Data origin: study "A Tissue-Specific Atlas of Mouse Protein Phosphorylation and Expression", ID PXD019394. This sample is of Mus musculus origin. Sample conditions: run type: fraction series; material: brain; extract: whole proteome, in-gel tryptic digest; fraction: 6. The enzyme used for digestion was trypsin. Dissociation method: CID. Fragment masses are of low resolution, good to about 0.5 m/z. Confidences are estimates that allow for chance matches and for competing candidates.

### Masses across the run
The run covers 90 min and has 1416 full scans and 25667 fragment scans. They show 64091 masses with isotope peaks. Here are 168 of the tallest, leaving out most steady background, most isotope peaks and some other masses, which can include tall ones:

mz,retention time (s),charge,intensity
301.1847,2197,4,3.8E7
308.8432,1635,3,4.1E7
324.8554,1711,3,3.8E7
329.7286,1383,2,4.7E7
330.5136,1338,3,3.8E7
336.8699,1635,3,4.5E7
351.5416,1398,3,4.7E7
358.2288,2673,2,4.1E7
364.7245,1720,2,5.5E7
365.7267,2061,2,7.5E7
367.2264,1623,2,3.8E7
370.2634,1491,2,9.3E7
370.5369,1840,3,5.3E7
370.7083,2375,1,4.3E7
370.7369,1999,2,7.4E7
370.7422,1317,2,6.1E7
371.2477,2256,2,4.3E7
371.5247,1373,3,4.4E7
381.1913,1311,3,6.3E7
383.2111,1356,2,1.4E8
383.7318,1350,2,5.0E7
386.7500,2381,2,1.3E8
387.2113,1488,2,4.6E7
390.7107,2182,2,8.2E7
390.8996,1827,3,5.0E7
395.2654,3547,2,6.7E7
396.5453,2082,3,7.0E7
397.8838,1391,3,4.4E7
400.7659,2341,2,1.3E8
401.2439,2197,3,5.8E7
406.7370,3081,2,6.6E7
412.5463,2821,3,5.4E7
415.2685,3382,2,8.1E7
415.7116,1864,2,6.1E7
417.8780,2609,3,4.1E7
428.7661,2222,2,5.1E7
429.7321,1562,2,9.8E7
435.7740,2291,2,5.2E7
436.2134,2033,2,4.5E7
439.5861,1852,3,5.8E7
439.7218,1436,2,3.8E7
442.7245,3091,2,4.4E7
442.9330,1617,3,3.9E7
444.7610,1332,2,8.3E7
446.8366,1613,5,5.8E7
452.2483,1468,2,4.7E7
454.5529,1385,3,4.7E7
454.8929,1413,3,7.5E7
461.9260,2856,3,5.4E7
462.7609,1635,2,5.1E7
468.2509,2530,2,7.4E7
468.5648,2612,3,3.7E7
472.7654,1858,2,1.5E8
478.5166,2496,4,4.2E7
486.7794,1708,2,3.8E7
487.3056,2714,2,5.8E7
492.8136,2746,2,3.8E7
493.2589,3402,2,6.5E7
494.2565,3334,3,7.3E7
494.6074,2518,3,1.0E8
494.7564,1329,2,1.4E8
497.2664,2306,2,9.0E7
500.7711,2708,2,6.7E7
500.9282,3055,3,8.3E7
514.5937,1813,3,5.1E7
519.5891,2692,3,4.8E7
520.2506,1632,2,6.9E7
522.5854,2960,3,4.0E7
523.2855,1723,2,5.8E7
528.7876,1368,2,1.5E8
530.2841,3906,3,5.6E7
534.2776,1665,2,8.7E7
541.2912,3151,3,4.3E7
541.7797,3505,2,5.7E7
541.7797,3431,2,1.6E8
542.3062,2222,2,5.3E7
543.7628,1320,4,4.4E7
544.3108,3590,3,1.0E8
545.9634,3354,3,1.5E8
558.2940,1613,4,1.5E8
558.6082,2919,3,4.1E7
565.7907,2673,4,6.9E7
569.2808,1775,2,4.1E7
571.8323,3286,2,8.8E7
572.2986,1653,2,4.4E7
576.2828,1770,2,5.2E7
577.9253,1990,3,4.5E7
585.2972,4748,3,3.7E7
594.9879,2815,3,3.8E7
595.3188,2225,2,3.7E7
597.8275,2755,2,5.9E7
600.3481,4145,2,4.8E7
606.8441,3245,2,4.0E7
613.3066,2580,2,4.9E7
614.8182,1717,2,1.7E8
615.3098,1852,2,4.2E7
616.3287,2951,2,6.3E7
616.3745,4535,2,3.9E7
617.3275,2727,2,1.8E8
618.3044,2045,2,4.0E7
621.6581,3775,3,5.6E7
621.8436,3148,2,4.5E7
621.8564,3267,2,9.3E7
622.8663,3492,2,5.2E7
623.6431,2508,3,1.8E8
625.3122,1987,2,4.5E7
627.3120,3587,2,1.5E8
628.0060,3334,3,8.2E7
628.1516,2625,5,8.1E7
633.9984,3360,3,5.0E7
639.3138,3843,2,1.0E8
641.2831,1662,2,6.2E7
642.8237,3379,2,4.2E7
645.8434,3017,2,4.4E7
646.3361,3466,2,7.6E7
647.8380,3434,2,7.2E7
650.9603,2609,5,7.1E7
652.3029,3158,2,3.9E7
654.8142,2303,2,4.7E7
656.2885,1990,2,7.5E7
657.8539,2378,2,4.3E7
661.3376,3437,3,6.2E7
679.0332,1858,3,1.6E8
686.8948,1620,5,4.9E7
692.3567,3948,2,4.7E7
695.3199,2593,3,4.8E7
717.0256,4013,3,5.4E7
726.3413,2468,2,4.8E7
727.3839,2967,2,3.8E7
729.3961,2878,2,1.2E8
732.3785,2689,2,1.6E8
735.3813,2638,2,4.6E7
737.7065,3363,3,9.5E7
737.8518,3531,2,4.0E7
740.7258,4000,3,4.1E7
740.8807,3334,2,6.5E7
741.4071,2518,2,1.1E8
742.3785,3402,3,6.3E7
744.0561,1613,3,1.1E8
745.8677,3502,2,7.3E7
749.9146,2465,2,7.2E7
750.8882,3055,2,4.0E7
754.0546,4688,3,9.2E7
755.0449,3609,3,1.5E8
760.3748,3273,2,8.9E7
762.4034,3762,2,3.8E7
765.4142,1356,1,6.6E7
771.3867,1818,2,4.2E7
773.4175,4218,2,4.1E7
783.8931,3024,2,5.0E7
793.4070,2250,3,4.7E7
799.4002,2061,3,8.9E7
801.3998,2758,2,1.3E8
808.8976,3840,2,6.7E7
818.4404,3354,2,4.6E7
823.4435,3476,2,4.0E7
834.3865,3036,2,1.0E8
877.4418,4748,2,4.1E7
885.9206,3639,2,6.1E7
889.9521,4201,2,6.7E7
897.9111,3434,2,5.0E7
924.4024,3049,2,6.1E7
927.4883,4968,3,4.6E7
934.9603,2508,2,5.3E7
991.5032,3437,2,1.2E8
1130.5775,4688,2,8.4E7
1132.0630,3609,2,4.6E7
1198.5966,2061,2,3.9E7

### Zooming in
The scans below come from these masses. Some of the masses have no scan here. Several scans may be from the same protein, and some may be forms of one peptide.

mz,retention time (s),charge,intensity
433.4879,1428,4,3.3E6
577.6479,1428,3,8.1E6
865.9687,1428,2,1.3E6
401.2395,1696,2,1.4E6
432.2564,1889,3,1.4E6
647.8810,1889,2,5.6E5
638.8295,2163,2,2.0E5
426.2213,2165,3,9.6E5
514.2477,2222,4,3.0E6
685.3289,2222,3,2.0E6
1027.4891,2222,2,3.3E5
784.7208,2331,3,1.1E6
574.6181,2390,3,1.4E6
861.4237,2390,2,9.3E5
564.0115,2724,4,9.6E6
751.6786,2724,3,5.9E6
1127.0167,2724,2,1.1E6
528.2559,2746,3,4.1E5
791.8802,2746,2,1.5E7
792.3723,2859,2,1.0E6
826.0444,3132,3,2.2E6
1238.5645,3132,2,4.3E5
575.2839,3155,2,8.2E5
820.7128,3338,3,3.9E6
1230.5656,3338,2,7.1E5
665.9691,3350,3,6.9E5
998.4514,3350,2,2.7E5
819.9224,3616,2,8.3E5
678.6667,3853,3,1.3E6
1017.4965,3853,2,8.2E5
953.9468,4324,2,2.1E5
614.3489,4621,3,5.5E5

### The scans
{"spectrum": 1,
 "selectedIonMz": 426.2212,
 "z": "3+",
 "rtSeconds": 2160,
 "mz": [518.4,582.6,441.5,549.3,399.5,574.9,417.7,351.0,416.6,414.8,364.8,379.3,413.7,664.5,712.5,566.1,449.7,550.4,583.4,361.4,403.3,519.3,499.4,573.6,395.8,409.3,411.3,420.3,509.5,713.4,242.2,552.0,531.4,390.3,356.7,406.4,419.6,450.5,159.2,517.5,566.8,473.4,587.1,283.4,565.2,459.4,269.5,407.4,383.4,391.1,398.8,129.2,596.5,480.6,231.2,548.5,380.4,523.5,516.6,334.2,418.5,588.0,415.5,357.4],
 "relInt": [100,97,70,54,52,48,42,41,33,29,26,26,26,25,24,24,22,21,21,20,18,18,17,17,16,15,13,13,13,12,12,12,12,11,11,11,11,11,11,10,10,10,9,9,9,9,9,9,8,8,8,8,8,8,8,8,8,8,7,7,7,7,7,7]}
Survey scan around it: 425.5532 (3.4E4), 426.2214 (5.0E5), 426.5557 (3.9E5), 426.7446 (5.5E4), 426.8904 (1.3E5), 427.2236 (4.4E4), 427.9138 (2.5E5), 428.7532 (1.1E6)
Peak labels: 420.3: y3, 549.3: y4, 712.5: y5, 356.7: y5(2+), 449.7: y6(2+), 518.4: y7(2+), 582.6: y8(2+), 242.2: b2, 379.3: b3, 283.4: b4(2+), 364.8: b5(2+), 566.1: b8(2+), 129.2: y1-H2O, 361.4: b3-H2O, 509.5: b7(2+) or y7-H2O(2+), 159.2: imm(W), 380.4: b3 isotope, 550.4: y4 isotope, 713.4: y5 isotope
Possible identities:
1) LKHWYEC[Carbamidomethyl]LK [confident, 99%]

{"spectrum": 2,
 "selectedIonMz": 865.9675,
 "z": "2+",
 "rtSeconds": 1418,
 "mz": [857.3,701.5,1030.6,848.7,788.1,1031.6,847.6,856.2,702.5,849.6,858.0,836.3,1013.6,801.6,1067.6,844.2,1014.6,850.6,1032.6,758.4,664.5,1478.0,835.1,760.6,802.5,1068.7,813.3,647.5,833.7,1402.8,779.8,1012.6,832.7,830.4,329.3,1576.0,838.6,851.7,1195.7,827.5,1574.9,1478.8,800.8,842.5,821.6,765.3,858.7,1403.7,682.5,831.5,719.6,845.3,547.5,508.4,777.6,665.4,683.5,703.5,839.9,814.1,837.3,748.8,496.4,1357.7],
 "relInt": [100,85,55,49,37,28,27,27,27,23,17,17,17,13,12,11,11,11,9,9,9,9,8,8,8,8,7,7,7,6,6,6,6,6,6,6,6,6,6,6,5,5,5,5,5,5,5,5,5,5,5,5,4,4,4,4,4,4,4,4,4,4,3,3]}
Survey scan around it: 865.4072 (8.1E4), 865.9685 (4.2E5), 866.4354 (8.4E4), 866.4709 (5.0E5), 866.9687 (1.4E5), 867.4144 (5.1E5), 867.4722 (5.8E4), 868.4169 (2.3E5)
Peak labels: 329.3: y3, 701.5: y7, 1067.6: y11, 1195.7: y12, 1478.0: y15, 1574.9: y16, 788.1: y16(2+), 664.5: b6, 1030.6: b10, 1402.8: b14, 647.5: b6-NH3, 801.6: b8-NH3, 1012.6: b10-H2O, 1013.6: b10-NH3, 508.4: a5, 857.3: parent-H2O(2+), 665.4: b6 isotope, 702.5: y7 isotope, 802.5: b8-NH3 isotope, 1014.6: b10-NH3 isotope, 1031.6: b10 isotope, 1068.7: y11 isotope, 1403.7: b14 isotope, 1478.8: y15 isotope, 1576.0: y16 isotope
Possible identities:
1) RPPGQKPGPDLTSAPGR [probable, 90%]

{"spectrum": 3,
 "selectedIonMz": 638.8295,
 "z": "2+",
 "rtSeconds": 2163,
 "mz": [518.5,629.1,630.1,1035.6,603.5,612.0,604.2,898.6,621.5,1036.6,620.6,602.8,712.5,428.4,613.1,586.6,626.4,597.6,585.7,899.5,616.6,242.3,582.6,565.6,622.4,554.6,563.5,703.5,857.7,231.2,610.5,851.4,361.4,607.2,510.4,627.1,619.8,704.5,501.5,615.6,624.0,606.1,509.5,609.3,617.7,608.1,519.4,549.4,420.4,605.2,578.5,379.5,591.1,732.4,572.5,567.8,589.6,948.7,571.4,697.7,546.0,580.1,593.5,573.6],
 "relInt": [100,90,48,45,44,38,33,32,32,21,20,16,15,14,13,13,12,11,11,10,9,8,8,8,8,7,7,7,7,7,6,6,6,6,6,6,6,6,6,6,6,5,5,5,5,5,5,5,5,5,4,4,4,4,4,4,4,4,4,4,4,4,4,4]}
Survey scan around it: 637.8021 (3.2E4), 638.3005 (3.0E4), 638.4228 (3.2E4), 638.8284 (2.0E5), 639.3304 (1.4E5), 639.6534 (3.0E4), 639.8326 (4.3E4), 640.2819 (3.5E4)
The same neutral mass as scan 1, at another charge and at about the same time. Recurring here: scan 1's b2, y3, y4, y5, y7(2+) and y8(2+).
Peak labels: 420.4: y3, 549.4: y4, 712.5: y5, 898.6: y6, 1035.6: y7, 518.5: y7(2+), 582.6: y8(2+), 242.3: b2, 565.6: b4, 857.7: b6, 361.4: b3-H2O, 899.5: y6 isotope, 1036.6: y7 isotope
Possible identities:
1) LKHWYEC[Carbamidomethyl]LK [confident, 99%]

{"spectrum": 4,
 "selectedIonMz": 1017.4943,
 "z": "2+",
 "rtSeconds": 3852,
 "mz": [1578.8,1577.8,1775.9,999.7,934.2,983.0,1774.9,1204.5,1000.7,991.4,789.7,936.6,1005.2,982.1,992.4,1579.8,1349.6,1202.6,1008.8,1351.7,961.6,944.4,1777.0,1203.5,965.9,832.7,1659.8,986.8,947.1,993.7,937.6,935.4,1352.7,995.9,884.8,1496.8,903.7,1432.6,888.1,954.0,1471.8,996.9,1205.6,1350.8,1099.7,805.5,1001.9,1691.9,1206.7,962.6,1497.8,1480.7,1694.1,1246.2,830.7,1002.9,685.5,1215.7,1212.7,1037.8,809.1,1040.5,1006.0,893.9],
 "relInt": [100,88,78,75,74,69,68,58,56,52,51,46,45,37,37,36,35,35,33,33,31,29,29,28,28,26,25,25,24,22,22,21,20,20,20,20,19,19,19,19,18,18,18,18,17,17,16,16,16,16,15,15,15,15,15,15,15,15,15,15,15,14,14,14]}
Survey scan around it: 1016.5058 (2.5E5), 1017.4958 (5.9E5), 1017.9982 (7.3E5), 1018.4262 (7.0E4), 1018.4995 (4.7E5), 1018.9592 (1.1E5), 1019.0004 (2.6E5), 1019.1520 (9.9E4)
Peak labels: 685.5: y5, 832.7: y6, 961.6: y7, 1204.5: y9, 1351.7: y10, 1480.7: y11, 1577.8: y12, 789.7: y12(2+), 1691.9: y13, 1202.6: b10, 1349.6: b11, 1496.8: b12, 1659.8: b13, 1774.9: b14, 888.1: b14(2+), 830.7: b7 or b13(2+), 1008.8: parent-H2O(2+), 962.6: y7 isotope, 1203.5: b10 isotope, 1205.6: y9 isotope, 1350.8: b11 isotope, 1352.7: y10 isotope, 1497.8: b12 isotope, 1578.8: y12 isotope, 1775.9: b14 isotope
Possible identities:
1) KTLNPEFNEEFFYDIK [confident, 99%]

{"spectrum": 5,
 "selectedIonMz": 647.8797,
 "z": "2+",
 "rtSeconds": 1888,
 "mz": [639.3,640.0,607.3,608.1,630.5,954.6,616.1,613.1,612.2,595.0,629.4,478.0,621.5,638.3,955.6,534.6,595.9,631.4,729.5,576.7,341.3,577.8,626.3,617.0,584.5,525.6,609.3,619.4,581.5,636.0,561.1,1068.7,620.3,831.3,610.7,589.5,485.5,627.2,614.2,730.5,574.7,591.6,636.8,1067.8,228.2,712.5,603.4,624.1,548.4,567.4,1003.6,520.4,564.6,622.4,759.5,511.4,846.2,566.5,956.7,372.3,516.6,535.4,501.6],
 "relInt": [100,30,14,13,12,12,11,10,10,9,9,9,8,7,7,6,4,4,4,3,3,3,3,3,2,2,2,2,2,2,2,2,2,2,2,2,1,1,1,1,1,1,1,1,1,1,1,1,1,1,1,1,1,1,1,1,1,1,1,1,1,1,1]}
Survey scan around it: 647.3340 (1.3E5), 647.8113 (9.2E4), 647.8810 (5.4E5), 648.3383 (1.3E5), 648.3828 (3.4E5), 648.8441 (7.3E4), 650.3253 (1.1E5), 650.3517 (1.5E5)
Peak labels: 729.5: y6, 954.6: y8, 478.0: y8(2+), 534.6: y9(2+), 341.3: b3, 639.3: parent-H2O(2+), 730.5: y6 isotope, 955.6: y8 isotope
Possible identities:
1) QVLPQPM[Oxidation]PIKK [probable, 95%]

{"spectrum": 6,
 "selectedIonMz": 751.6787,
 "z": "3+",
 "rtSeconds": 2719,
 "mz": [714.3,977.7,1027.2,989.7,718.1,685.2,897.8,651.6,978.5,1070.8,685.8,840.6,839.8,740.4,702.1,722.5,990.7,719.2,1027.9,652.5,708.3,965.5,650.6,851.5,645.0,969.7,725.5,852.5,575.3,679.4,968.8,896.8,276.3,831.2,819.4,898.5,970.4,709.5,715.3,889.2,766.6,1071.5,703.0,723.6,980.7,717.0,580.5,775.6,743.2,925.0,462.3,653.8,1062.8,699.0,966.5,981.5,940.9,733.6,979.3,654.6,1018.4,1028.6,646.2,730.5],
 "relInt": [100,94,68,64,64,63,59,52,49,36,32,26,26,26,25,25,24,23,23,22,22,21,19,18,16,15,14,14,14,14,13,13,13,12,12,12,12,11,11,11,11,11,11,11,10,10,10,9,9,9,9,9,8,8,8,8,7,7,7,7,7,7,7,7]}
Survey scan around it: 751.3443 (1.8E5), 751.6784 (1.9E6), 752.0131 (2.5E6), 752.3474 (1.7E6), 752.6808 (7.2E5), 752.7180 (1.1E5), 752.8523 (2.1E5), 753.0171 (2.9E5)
Peak labels: 276.3: y2, 462.3: y4, 722.5: y6, 851.5: y7, 965.5: y8, 580.5: y10(2+), 653.8: y11(2+), 718.1: y12(2+), 775.6: y13(2+), 897.8: y15(2+), 977.7: y16(2+), 1027.2: y17(2+), 685.2: y17(3+), 1070.8: y18(2+), 714.3: y18(3+), 819.4: b7, 702.1: b12(2+), 896.8: b15(2+), 925.0: b16(2+), 989.7: b17(2+), 980.7: b17-H2O(2+), 575.3: y5 or b5, 645.0: b11(2+) or y11-H2O(2+), 766.6: b13(2+) or y13-H2O(2+), 839.8: y14(2+) or b14(2+), 723.6: y6 isotope, 966.5: y8 isotope
Possible identities:
1) ISVC[Carbamidomethyl]DEDKFGHNEFIGETR [confident, 99%]

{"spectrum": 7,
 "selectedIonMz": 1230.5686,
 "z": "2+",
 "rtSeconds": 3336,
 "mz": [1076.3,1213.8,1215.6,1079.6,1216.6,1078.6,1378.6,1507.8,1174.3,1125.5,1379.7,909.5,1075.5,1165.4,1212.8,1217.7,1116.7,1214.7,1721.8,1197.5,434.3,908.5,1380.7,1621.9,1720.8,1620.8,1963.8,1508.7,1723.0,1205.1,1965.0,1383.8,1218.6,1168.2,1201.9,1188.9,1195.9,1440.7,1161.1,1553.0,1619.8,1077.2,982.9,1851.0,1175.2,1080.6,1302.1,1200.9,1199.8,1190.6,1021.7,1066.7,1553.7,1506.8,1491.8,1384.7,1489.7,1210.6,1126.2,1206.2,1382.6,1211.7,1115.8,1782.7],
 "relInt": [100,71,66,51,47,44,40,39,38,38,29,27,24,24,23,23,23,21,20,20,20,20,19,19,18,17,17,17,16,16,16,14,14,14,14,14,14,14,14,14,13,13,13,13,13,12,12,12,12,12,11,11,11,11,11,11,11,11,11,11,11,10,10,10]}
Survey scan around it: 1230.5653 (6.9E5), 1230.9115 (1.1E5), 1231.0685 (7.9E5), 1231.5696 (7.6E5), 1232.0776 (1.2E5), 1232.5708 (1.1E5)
Peak labels: 434.3: y3, 908.5: y7, 1078.6: y9, 1215.6: y10, 1378.6: y11, 1506.8: y12, 1619.8: y13, 1720.8: y14, 1963.8: y16, 1075.5: y17(2+), 1125.5: y18(2+), 1382.6: b11, 1553.0: b13, 1079.6: b18(2+), 1489.7: y12-NH3, 1066.7: y17-H2O(2+), 1216.6: y10 isotope, 1379.7: y11 isotope, 1620.8: y13 isotope, 1721.8: y14 isotope, 1965.0: y16 isotope
Possible identities:
1) NPVWNETLQYHGITEEDMQR [confident, 99%]

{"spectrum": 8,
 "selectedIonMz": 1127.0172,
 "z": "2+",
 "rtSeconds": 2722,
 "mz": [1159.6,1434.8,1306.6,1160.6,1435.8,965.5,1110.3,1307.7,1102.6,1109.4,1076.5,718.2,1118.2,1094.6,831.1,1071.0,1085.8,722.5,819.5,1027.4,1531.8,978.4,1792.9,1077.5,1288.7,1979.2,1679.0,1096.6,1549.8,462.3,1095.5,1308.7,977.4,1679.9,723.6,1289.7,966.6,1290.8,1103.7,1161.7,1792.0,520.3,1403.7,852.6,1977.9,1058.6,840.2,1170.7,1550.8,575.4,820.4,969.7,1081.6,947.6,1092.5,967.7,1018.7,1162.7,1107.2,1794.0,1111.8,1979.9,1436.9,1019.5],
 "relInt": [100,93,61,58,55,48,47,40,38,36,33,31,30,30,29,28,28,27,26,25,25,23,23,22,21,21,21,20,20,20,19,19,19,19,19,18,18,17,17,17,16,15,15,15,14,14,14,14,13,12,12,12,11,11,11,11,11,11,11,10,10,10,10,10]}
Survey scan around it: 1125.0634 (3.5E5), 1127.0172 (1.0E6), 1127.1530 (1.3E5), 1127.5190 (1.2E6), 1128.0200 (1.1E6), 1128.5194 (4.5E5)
The same neutral mass as scan 6, in a different charge state and at about the same time. The peaks in common include scan 6's b7, y4, y6, y8 and y12(2+).
Peak labels: 462.3: y4, 722.5: y6, 965.5: y8, 1102.6: y9, 1159.6: y10, 1306.6: y11, 1434.8: y12, 718.2: y12(2+), 1549.8: y13, 819.5: b7, 947.6: b8, 1094.6: b9, 1288.7: b11, 1531.8: b13, 1977.9: b17, 1076.5: b9-H2O, 575.4: y5 or b5, 831.1: y14-H2O(2+) or b14-H2O(2+), 840.2: y14(2+) or b14(2+), 1679.0: y14 or b14, 1118.2: parent-H2O(2+), 820.4: b7 isotope, 966.6: y8 isotope, 1095.5: b9 isotope, 1103.7: y9 isotope, 1160.6: y10 isotope, 1307.7: y11 isotope, 1435.8: y12 isotope, 1550.8: y13 isotope
Possible identities:
1) ISVC[Carbamidomethyl]DEDKFGHNEFIGETR [confident, 99%]

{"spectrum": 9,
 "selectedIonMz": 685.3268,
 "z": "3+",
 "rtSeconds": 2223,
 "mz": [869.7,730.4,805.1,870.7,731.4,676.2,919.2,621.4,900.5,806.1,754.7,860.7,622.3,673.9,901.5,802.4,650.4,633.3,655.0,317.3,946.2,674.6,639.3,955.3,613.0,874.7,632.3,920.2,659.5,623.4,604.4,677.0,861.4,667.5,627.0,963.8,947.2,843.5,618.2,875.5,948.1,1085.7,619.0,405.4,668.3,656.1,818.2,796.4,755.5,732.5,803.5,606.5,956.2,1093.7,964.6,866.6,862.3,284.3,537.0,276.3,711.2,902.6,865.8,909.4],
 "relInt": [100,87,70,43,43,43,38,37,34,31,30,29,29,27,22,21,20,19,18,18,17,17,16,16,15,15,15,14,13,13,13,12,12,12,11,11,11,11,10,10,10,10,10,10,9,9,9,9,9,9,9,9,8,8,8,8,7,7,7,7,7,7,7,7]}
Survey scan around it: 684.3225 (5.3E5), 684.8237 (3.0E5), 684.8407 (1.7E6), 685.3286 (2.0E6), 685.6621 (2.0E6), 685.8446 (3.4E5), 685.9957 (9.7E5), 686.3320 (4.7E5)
Peak labels: 802.4: y6, 711.2: y11(2+), 754.7: y12(2+), 805.1: y13(2+), 537.0: y13(3+), 869.7: y14(2+), 919.2: y15(2+), 632.3: y16(3+), 317.3: b3, 627.0: b11(2+), 818.2: b14(2+), 874.7: b15(2+), 803.5: y6 isotope
Possible identities:
1) C[Carbamidomethyl]GVETSNNRPHPVWLC[Carbamidomethyl]K [confident, 99%]

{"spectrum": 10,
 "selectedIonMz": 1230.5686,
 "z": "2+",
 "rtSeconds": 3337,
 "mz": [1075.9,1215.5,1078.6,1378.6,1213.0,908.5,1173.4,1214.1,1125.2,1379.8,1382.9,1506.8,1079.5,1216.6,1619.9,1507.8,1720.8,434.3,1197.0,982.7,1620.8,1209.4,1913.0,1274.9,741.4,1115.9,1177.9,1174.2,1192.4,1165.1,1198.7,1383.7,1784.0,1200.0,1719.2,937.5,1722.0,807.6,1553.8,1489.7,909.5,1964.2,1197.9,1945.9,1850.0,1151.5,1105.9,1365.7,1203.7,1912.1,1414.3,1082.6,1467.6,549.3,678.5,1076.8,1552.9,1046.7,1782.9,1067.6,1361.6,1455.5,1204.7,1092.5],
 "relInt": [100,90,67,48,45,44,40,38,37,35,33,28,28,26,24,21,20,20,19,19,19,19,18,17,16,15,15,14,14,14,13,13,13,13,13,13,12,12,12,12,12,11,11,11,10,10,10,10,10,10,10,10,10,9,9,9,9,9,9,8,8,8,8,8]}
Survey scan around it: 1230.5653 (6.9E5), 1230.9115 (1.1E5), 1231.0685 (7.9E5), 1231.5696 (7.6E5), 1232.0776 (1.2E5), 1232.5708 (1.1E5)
Same precursor as scan 7 and at about the same time. The peaks in common include scan 7's y9, y10, y11, y12, y13, y14, y17(2+) and y18(2+).
Peak labels: 434.3: y3, 549.3: y4, 678.5: y5, 908.5: y7, 1078.6: y9, 1215.5: y10, 1378.6: y11, 1506.8: y12, 1619.9: y13, 1720.8: y14, 1850.0: y15, 982.7: y16(2+), 1075.9: y17(2+), 1125.2: y18(2+), 1173.4: y19(2+), 1082.6: b9, 1382.9: b11, 1552.9: b13, 1782.9: b15, 1361.6: y11-NH3, 1489.7: y12-NH3, 1945.9: y16-H2O, 937.5: b8-NH3, 1365.7: b11-NH3, 909.5: y7 isotope, 1079.5: y9 isotope, 1216.6: y10 isotope, 1379.8: y11 isotope, 1383.7: b11 isotope, 1507.8: y12 isotope, 1620.8: y13 isotope
Possible identities:
1) NPVWNETLQYHGITEEDMQR [confident, 99%]

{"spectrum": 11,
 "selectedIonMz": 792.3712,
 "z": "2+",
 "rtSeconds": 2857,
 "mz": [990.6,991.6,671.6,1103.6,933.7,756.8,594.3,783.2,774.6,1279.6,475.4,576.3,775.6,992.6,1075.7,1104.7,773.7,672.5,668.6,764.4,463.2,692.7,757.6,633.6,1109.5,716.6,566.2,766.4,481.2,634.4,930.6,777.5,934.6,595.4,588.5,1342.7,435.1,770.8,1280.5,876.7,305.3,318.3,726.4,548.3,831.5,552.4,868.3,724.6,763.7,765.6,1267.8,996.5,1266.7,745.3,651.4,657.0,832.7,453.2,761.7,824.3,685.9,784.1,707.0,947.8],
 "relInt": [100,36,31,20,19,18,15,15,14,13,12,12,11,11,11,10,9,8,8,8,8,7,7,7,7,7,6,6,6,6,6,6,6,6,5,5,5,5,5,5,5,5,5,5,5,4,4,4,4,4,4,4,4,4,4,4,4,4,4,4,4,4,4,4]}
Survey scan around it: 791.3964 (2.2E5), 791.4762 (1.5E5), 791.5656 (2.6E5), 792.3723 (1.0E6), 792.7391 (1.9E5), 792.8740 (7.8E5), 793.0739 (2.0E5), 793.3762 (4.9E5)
Peak labels: 305.3: y3, 475.4: y5, 588.5: y6, 716.6: y7, 933.7: y9, 990.6: y10, 1103.6: y11, 552.4: y11(2+), 1266.7: y12, 318.3: b3, 481.2: b4, 594.3: b5, 651.4: b6, 868.3: b8, 996.5: b9, 1109.5: b10, 1279.6: b12, 463.2: b4-H2O, 576.3: b5-H2O, 453.2: a4, 566.2: a5, 783.2: parent-H2O(2+), 595.4: b5 isotope, 934.6: y9 isotope, 991.6: y10 isotope, 1104.7: y11 isotope, 1280.5: b12 isotope
Possible identities:
1) SN[Deamidated]DYIGGC[Carbamidomethyl]QLGISAK [probable, 95%]

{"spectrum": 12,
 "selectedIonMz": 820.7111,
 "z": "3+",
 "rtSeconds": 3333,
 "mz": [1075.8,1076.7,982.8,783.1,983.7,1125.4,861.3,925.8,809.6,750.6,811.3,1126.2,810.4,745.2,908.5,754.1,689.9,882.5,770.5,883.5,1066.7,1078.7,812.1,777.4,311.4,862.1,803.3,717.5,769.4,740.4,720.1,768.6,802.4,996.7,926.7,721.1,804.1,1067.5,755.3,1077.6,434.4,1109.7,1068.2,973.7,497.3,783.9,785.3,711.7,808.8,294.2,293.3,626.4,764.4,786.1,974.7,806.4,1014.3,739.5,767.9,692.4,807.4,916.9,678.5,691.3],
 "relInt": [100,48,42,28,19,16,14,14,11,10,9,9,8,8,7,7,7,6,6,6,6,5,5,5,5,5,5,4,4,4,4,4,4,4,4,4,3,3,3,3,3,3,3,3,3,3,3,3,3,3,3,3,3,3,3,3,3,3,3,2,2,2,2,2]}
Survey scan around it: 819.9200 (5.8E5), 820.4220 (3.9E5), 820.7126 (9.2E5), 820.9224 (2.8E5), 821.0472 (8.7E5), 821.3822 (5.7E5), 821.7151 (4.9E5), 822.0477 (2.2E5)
The same neutral mass as scan 7, at another charge and at about the same time. The peaks in common include scan 7's y3, y7, y9, y17(2+) and y18(2+).
Peak labels: 434.4: y3, 678.5: y5, 908.5: y7, 1078.7: y9, 689.9: y11(2+), 754.1: y12(2+), 861.3: y14(2+), 925.8: y15(2+), 982.8: y16(2+), 1075.8: y17(2+), 1125.4: y18(2+), 750.6: y18(3+), 783.1: y19(3+), 311.4: b3, 497.3: b4, 740.4: b6, 293.3: b3-H2O
Possible identities:
1) NPVWNETLQYHGITEEDMQR [confident, 99%]

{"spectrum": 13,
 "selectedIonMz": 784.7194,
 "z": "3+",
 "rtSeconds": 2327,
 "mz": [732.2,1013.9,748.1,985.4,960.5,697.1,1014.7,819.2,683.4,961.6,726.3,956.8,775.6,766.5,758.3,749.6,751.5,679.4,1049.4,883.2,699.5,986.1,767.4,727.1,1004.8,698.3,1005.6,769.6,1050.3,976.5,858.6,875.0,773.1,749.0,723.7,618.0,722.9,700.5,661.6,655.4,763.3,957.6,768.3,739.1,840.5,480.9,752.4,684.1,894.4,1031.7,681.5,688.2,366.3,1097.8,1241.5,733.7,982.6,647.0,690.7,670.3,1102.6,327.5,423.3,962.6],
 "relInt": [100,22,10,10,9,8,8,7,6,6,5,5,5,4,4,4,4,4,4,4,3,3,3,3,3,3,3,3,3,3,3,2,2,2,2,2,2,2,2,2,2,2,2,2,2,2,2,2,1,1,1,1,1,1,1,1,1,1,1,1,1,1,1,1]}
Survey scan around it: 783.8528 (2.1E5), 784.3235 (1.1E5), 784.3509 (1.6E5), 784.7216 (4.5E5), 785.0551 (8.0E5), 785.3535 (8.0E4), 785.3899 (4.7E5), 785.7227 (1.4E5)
Peak labels: 960.5: y9, 748.1: y14(2+), 819.2: y16(2+), 883.2: y17(2+), 985.4: y19(2+), 1013.9: y20(2+), 1049.4: y21(2+), 732.2: y22(3+), 697.1: b15(2+), 683.4: y7-NH3, 961.6: y9 isotope
Possible identities:
1) TGPAGGFQAAPH[Carbamidomethyl]TAAPYSQAAPAR [likely, 70%]

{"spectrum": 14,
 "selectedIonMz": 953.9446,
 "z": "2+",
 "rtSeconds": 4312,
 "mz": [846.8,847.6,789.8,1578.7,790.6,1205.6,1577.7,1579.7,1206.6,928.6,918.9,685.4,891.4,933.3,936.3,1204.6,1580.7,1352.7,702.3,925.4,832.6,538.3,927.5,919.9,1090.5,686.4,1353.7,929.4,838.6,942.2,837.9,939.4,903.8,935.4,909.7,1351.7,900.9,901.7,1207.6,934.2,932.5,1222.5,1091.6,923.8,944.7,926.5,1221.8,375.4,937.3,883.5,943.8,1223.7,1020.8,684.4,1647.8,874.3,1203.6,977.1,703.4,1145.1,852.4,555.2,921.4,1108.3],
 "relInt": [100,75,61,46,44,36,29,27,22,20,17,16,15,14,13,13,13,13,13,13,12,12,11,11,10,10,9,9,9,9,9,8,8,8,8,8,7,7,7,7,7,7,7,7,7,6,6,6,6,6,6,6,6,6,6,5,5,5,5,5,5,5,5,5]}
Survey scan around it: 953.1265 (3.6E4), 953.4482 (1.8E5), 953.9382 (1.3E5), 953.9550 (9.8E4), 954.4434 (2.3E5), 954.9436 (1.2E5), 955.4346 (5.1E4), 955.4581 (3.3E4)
Compared with scan 4, the neutral mass is about 127.10 Da lighter. The peaks in common include scan 4's y5, y6 and y12(2+). Shifted by that mass: scan 4's b11 to 1222.5 (b10 here), b14 to 1647.8 (b13 here).
Peak labels: 375.4: y3, 538.3: y4, 685.4: y5, 832.6: y6, 1090.5: y8, 1205.6: y9, 1352.7: y10, 1578.7: y12, 789.8: y12(2+), 846.8: y13(2+), 555.2: b5, 702.3: b6, 1222.5: b10, 1647.8: b13, 837.9: y13-H2O(2+), 684.4: b6-H2O, 929.4: b8-NH3, 1204.6: b10-H2O, 1351.7: b11-H2O, 703.4: b6 isotope, 1091.6: y8 isotope, 1206.6: y9 isotope, 1223.7: b10 isotope, 1353.7: y10 isotope, 1579.7: y12 isotope
Possible identities:
1) TLNPEFN[Deamidated]EEFFYDIK [probable, 95%]

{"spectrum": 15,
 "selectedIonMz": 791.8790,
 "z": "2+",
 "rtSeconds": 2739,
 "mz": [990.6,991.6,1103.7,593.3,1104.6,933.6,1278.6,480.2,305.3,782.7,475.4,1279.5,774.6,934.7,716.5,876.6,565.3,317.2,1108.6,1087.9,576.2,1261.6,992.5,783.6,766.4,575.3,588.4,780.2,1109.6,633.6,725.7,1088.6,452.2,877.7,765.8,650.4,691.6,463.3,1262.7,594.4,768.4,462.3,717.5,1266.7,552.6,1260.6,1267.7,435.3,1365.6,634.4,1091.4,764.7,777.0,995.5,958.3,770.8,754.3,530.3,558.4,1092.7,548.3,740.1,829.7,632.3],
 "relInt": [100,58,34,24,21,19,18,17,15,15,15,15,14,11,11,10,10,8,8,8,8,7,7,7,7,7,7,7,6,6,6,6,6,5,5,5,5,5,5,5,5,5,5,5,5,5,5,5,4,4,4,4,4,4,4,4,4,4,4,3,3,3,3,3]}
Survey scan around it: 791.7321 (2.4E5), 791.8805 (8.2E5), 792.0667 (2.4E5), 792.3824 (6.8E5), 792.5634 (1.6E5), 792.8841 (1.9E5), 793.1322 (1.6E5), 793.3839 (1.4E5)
Compared with scan 11, the neutral mass is about 0.98 Da lighter. The peaks in common include that scan's y5, y6, y7, y9, y10, y11, y11(2+) and y12.
Peak labels: 305.3: y3, 475.4: y5, 588.4: y6, 716.5: y7, 876.6: y8, 933.6: y9, 990.6: y10, 1103.7: y11, 552.6: y11(2+), 1266.7: y12, 317.2: b3, 480.2: b4, 593.3: b5, 650.4: b6, 995.5: b9, 1108.6: b10, 1278.6: b12, 1365.6: b13, 462.3: b4-H2O, 463.3: b4-NH3, 575.3: b5-H2O, 576.2: b5-NH3, 632.3: b6-H2O, 1091.4: b10-NH3, 1260.6: b12-H2O, 1261.6: b12-NH3, 452.2: a4, 565.3: a5, 594.4: b5 isotope, 717.5: y7 isotope, 877.7: y8 isotope, 934.7: y9 isotope, 991.6: y10 isotope, 1104.6: y11 isotope, 1109.6: b10 isotope, 1262.7: b12-NH3 isotope, 1267.7: y12 isotope, 1279.5: b12 isotope
Possible identities:
1) SNDYIGGC[Carbamidomethyl]QLGISAK [confident, 99%]

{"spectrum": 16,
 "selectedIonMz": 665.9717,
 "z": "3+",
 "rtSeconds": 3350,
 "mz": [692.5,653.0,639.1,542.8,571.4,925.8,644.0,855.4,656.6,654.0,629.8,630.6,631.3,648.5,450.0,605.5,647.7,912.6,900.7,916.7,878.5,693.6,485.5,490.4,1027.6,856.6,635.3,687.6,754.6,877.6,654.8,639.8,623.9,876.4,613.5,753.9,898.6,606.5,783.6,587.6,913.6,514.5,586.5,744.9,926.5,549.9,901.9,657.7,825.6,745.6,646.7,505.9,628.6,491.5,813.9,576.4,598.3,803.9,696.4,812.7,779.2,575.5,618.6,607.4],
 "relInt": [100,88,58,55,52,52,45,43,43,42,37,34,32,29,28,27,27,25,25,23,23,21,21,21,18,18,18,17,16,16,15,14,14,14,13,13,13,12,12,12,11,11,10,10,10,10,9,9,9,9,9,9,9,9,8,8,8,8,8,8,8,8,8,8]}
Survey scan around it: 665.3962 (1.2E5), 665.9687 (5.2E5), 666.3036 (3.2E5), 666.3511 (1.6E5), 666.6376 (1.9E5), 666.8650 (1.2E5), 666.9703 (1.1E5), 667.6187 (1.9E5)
Peak labels: 490.4: y4, 605.5: y5, 692.5: y6, 855.4: y7, 912.6: y8, 1027.6: y9, 514.5: y9(2+), 549.9: y10(2+), 898.6: b8, 450.0: b8(2+), 485.5: b9(2+), 542.8: b10(2+), 571.4: b11(2+), 653.0: b12(2+), 696.4: b13(2+), 753.9: b14(2+), 925.8: b17(2+), 644.0: b12-H2O(2+), 491.5: y4 isotope, 606.5: y5 isotope, 693.6: y6 isotope, 856.6: y7 isotope, 913.6: y8 isotope
Possible identities:
1) C[Carbamidomethyl]VHLAAMDAN[Deamidated]GYSDPFVK [confident, 98%]

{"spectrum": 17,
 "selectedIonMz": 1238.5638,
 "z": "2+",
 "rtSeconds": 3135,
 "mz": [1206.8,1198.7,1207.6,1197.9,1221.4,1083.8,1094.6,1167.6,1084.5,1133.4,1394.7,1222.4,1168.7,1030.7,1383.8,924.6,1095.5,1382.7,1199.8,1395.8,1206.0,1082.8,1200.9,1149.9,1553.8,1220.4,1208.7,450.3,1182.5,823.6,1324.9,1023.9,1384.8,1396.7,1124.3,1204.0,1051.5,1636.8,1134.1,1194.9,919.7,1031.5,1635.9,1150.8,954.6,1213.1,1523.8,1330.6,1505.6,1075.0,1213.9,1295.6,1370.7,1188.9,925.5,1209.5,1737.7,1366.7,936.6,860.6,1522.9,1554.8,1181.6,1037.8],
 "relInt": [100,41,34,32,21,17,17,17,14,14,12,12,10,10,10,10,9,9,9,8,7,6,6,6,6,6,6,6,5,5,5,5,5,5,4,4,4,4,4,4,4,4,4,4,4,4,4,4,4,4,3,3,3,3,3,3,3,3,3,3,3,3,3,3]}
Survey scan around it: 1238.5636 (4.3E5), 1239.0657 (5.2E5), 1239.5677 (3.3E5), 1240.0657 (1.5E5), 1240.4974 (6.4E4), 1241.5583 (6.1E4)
Against scan 7, this peptide measures about 15.99 Da heavier. Recurring here: scan 7's b11. Moved by the same mass: that scan's y3 to 450.3, y7 to 924.6, y9 to 1094.6, y11 to 1394.7, y12 to 1522.9.
Peak labels: 450.3: y3, 924.6: y7, 1094.6: y9, 1394.7: y11, 1522.9: y12, 1083.8: y17(2+), 1133.4: y18(2+), 1181.6: y19(2+), 954.6: b8, 1382.7: b11, 936.6: b8-H2O, 925.5: y7 isotope, 1095.5: y9 isotope, 1395.8: y11 isotope, 1523.8: y12 isotope
Possible identities:
1) NPVWNETLQYHGITEEDM[Oxidation]QR [confident, 99%]

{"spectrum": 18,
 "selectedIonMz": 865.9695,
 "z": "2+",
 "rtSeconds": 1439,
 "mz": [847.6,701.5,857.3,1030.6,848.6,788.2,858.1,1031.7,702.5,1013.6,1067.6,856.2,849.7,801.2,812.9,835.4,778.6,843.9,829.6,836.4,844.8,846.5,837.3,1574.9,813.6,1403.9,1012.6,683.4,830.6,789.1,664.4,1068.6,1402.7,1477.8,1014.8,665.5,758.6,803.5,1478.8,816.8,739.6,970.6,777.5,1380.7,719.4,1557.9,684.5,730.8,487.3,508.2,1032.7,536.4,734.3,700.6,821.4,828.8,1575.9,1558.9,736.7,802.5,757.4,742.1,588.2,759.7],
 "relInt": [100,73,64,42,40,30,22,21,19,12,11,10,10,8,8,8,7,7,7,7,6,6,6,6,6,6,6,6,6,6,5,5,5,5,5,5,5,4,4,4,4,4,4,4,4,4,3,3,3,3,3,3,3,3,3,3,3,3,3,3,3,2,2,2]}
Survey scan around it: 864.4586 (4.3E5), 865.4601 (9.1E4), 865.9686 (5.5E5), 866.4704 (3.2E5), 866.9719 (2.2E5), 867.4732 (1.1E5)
The same precursor as scan 2 and at about the same time. Shared peaks include scan 2's b6, b10, b14, y7, y11, y15, y16 and y16(2+).
Peak labels: 487.3: y5, 588.2: y6, 701.5: y7, 970.6: y10, 1067.6: y11, 1380.7: y14, 1477.8: y15, 739.6: y15(2+), 1574.9: y16, 788.2: y16(2+), 536.4: b5, 664.4: b6, 1030.6: b10, 1402.7: b14, 683.4: y7-H2O, 1557.9: y16-NH3, 1012.6: b10-H2O, 1013.6: b10-NH3, 508.2: a5, 857.3: parent-H2O(2+), 702.5: y7 isotope, 1014.8: b10-NH3 isotope, 1031.7: b10 isotope, 1068.6: y11 isotope, 1478.8: y15 isotope, 1558.9: y16-NH3 isotope, 1575.9: y16 isotope
Possible identities:
1) RPPGQKPGPDLTSAPGR [confident, 99%]

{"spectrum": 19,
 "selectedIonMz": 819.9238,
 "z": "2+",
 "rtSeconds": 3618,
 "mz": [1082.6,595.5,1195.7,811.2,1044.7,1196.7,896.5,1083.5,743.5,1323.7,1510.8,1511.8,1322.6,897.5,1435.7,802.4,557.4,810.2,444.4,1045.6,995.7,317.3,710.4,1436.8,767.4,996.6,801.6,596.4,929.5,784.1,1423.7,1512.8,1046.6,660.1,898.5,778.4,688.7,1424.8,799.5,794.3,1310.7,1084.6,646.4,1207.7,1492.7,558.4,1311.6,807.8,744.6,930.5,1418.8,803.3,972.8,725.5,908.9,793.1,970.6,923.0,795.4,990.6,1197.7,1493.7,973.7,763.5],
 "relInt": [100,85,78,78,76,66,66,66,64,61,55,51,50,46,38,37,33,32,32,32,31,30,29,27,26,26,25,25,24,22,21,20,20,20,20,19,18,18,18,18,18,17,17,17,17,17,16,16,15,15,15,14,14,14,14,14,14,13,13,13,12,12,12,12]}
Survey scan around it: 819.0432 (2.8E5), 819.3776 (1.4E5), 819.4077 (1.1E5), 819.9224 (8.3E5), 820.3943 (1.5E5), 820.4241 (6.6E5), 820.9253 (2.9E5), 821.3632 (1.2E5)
Peak labels: 317.3: y3, 595.5: y5, 710.4: y6, 896.5: y7, 995.7: y8, 1082.6: y9, 1195.7: y10, 1310.7: y11, 1423.7: y12, 1510.8: y13, 444.4: b4, 557.4: b5, 743.5: b7, 929.5: b8, 1044.7: b9, 1207.7: b10, 1322.6: b11, 1435.7: b12, 1492.7: b13, 725.5: b7-H2O, 1418.8: b12-NH3, 811.2: parent-H2O(2+), 596.4: y5 isotope, 744.6: b7 isotope, 897.5: y7 isotope, 930.5: b8 isotope, 1045.6: b9 isotope, 1083.5: y9 isotope, 1196.7: y10 isotope, 1311.6: y11 isotope, 1424.8: y12 isotope, 1436.8: b12 isotope, 1493.7: b13 isotope, 1511.8: y13 isotope
Possible identities:
1) KSLDISVWDYDIGK [confident, 99%]

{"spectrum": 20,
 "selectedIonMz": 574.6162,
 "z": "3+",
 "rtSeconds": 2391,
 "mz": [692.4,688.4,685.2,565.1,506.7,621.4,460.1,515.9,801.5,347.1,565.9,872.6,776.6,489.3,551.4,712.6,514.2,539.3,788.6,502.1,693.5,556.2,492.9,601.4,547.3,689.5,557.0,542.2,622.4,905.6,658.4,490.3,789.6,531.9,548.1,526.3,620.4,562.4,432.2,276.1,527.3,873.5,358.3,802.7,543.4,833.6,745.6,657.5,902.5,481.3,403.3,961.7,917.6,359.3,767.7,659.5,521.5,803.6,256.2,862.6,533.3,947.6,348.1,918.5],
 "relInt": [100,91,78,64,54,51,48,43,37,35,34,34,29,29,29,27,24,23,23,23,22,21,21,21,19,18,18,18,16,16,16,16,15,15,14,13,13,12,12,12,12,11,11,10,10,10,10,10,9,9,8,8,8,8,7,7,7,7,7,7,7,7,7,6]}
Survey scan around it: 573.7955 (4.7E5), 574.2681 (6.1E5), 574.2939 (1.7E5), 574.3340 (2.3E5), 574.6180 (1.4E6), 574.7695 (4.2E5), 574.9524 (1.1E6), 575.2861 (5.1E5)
Peak labels: 621.4: y5, 692.4: y6, 403.3: y7(2+), 862.6: y8, 432.2: y8(2+), 533.3: y10(2+), 712.6: y13(2+), 776.6: y14(2+), 658.4: b6, 917.6: b9, 515.9: b10(2+), 551.4: b11(2+), 657.5: b13(2+), 788.6: b15(2+), 526.3: b5-NH3, 489.3: y9(2+) or y4-NH3, 622.4: y5 isotope, 659.5: b6 isotope, 693.5: y6 isotope
Possible identities:
1) GLKPM[Oxidation]DSN[Deamidated]GLADPYVK [probable, 95%]

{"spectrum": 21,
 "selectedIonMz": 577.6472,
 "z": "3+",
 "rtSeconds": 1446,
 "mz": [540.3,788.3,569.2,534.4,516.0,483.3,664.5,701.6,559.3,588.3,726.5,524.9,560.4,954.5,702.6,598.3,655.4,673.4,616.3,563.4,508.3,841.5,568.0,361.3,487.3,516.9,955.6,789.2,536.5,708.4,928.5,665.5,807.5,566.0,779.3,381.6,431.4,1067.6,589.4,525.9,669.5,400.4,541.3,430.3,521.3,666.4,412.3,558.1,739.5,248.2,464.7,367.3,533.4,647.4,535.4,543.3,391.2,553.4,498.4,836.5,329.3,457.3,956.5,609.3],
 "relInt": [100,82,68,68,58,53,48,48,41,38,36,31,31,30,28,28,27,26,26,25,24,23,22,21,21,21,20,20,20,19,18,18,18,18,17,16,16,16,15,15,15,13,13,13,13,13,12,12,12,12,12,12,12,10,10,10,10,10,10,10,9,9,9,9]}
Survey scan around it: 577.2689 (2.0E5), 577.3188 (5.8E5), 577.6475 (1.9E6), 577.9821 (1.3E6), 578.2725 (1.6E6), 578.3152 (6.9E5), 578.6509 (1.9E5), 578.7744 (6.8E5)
The same neutral mass as scan 2, at another charge and at about the same time. Shared peaks include scan 2's b6, y3, y7, y11 and y16(2+).
Peak labels: 329.3: y3, 400.4: y4, 487.3: y5, 588.3: y6, 701.6: y7, 457.3: y9(2+), 1067.6: y11, 534.4: y11(2+), 598.3: y12(2+), 739.5: y15(2+), 788.3: y16(2+), 536.5: b5, 664.5: b6, 516.0: b10(2+), 391.2: b4-NH3, 647.4: b6-NH3, 779.3: b16(2+) or y16-H2O(2+), 589.4: y6 isotope, 665.5: b6 isotope, 702.6: y7 isotope
Possible identities:
1) RPPGQKPGPDLTSAPGR [confident, 99%]

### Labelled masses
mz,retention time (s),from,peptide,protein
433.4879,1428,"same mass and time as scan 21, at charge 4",RPPGQKPGPDLTSAPGR,Rph3a
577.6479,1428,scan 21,RPPGQKPGPDLTSAPGR,Rph3a
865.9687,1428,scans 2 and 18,RPPGQKPGPDLTSAPGR,Rph3a
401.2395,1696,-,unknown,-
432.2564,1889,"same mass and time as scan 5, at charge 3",QVLPQPM[Oxidation]PIKK,Rph3a
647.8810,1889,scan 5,QVLPQPM[Oxidation]PIKK,Rph3a
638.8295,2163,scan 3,LKHWYEC[Carbamidomethyl]LK,Rph3a
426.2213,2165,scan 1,LKHWYEC[Carbamidomethyl]LK,Rph3a
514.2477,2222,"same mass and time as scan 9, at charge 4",C[Carbamidomethyl]GVETSNNRPHPVWLC[Carbamidomethyl]K,Rph3a
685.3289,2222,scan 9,C[Carbamidomethyl]GVETSNNRPHPVWLC[Carbamidomethyl]K,Rph3a
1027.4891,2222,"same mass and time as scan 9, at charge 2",C[Carbamidomethyl]GVETSNNRPHPVWLC[Carbamidomethyl]K,Rph3a
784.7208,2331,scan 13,TGPAGGFQAAPH[Carbamidomethyl]TAAPYSQAAPAR (uncertain),"Rph3a, if the peptide is right"
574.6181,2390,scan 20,GLKPM[Oxidation]DSN[Deamidated]GLADPYVK,Rph3a
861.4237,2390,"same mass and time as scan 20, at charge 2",GLKPM[Oxidation]DSN[Deamidated]GLADPYVK,Rph3a
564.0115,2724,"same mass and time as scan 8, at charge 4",ISVC[Carbamidomethyl]DEDKFGHNEFIGETR,Rph3a
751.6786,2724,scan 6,ISVC[Carbamidomethyl]DEDKFGHNEFIGETR,Rph3a
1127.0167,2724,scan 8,ISVC[Carbamidomethyl]DEDKFGHNEFIGETR,Rph3a
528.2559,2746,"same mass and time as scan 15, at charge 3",SNDYIGGC[Carbamidomethyl]QLGISAK,Rph3a
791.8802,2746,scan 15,SNDYIGGC[Carbamidomethyl]QLGISAK,Rph3a
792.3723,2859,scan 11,SN[Deamidated]DYIGGC[Carbamidomethyl]QLGISAK,Rph3a
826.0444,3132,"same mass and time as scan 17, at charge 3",NPVWNETLQYHGITEEDM[Oxidation]QR,Rph3a
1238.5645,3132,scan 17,NPVWNETLQYHGITEEDM[Oxidation]QR,Rph3a
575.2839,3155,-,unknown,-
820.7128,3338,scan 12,NPVWNETLQYHGITEEDMQR,Rph3a
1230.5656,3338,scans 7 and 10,NPVWNETLQYHGITEEDMQR,Rph3a
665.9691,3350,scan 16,C[Carbamidomethyl]VHLAAMDAN[Deamidated]GYSDPFVK,Rph3a
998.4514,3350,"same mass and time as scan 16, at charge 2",C[Carbamidomethyl]VHLAAMDAN[Deamidated]GYSDPFVK,Rph3a
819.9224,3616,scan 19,KSLDISVWDYDIGK,Rph3a
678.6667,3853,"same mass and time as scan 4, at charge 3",KTLNPEFNEEFFYDIK,Rph3a
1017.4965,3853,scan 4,KTLNPEFNEEFFYDIK,Rph3a
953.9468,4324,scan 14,TLNPEFN[Deamidated]EEFFYDIK,Rph3a
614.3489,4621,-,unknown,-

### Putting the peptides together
- Scans 1, 2, 3, 4, 5, 6, 7, 8, 9, 10, 11, 12, 14, 15, 16, 17, 18, 19, 20 and 21: 12 peptides of Rabphilin-3A (Rph3a, P47708). These scans cover residues 122-138, 161-171, 207-223, 405-420, 443-462, 467-485, 561-578, 598-613, 620-648 and 652-660 of its 681 residues. Scan 13 may belong here too.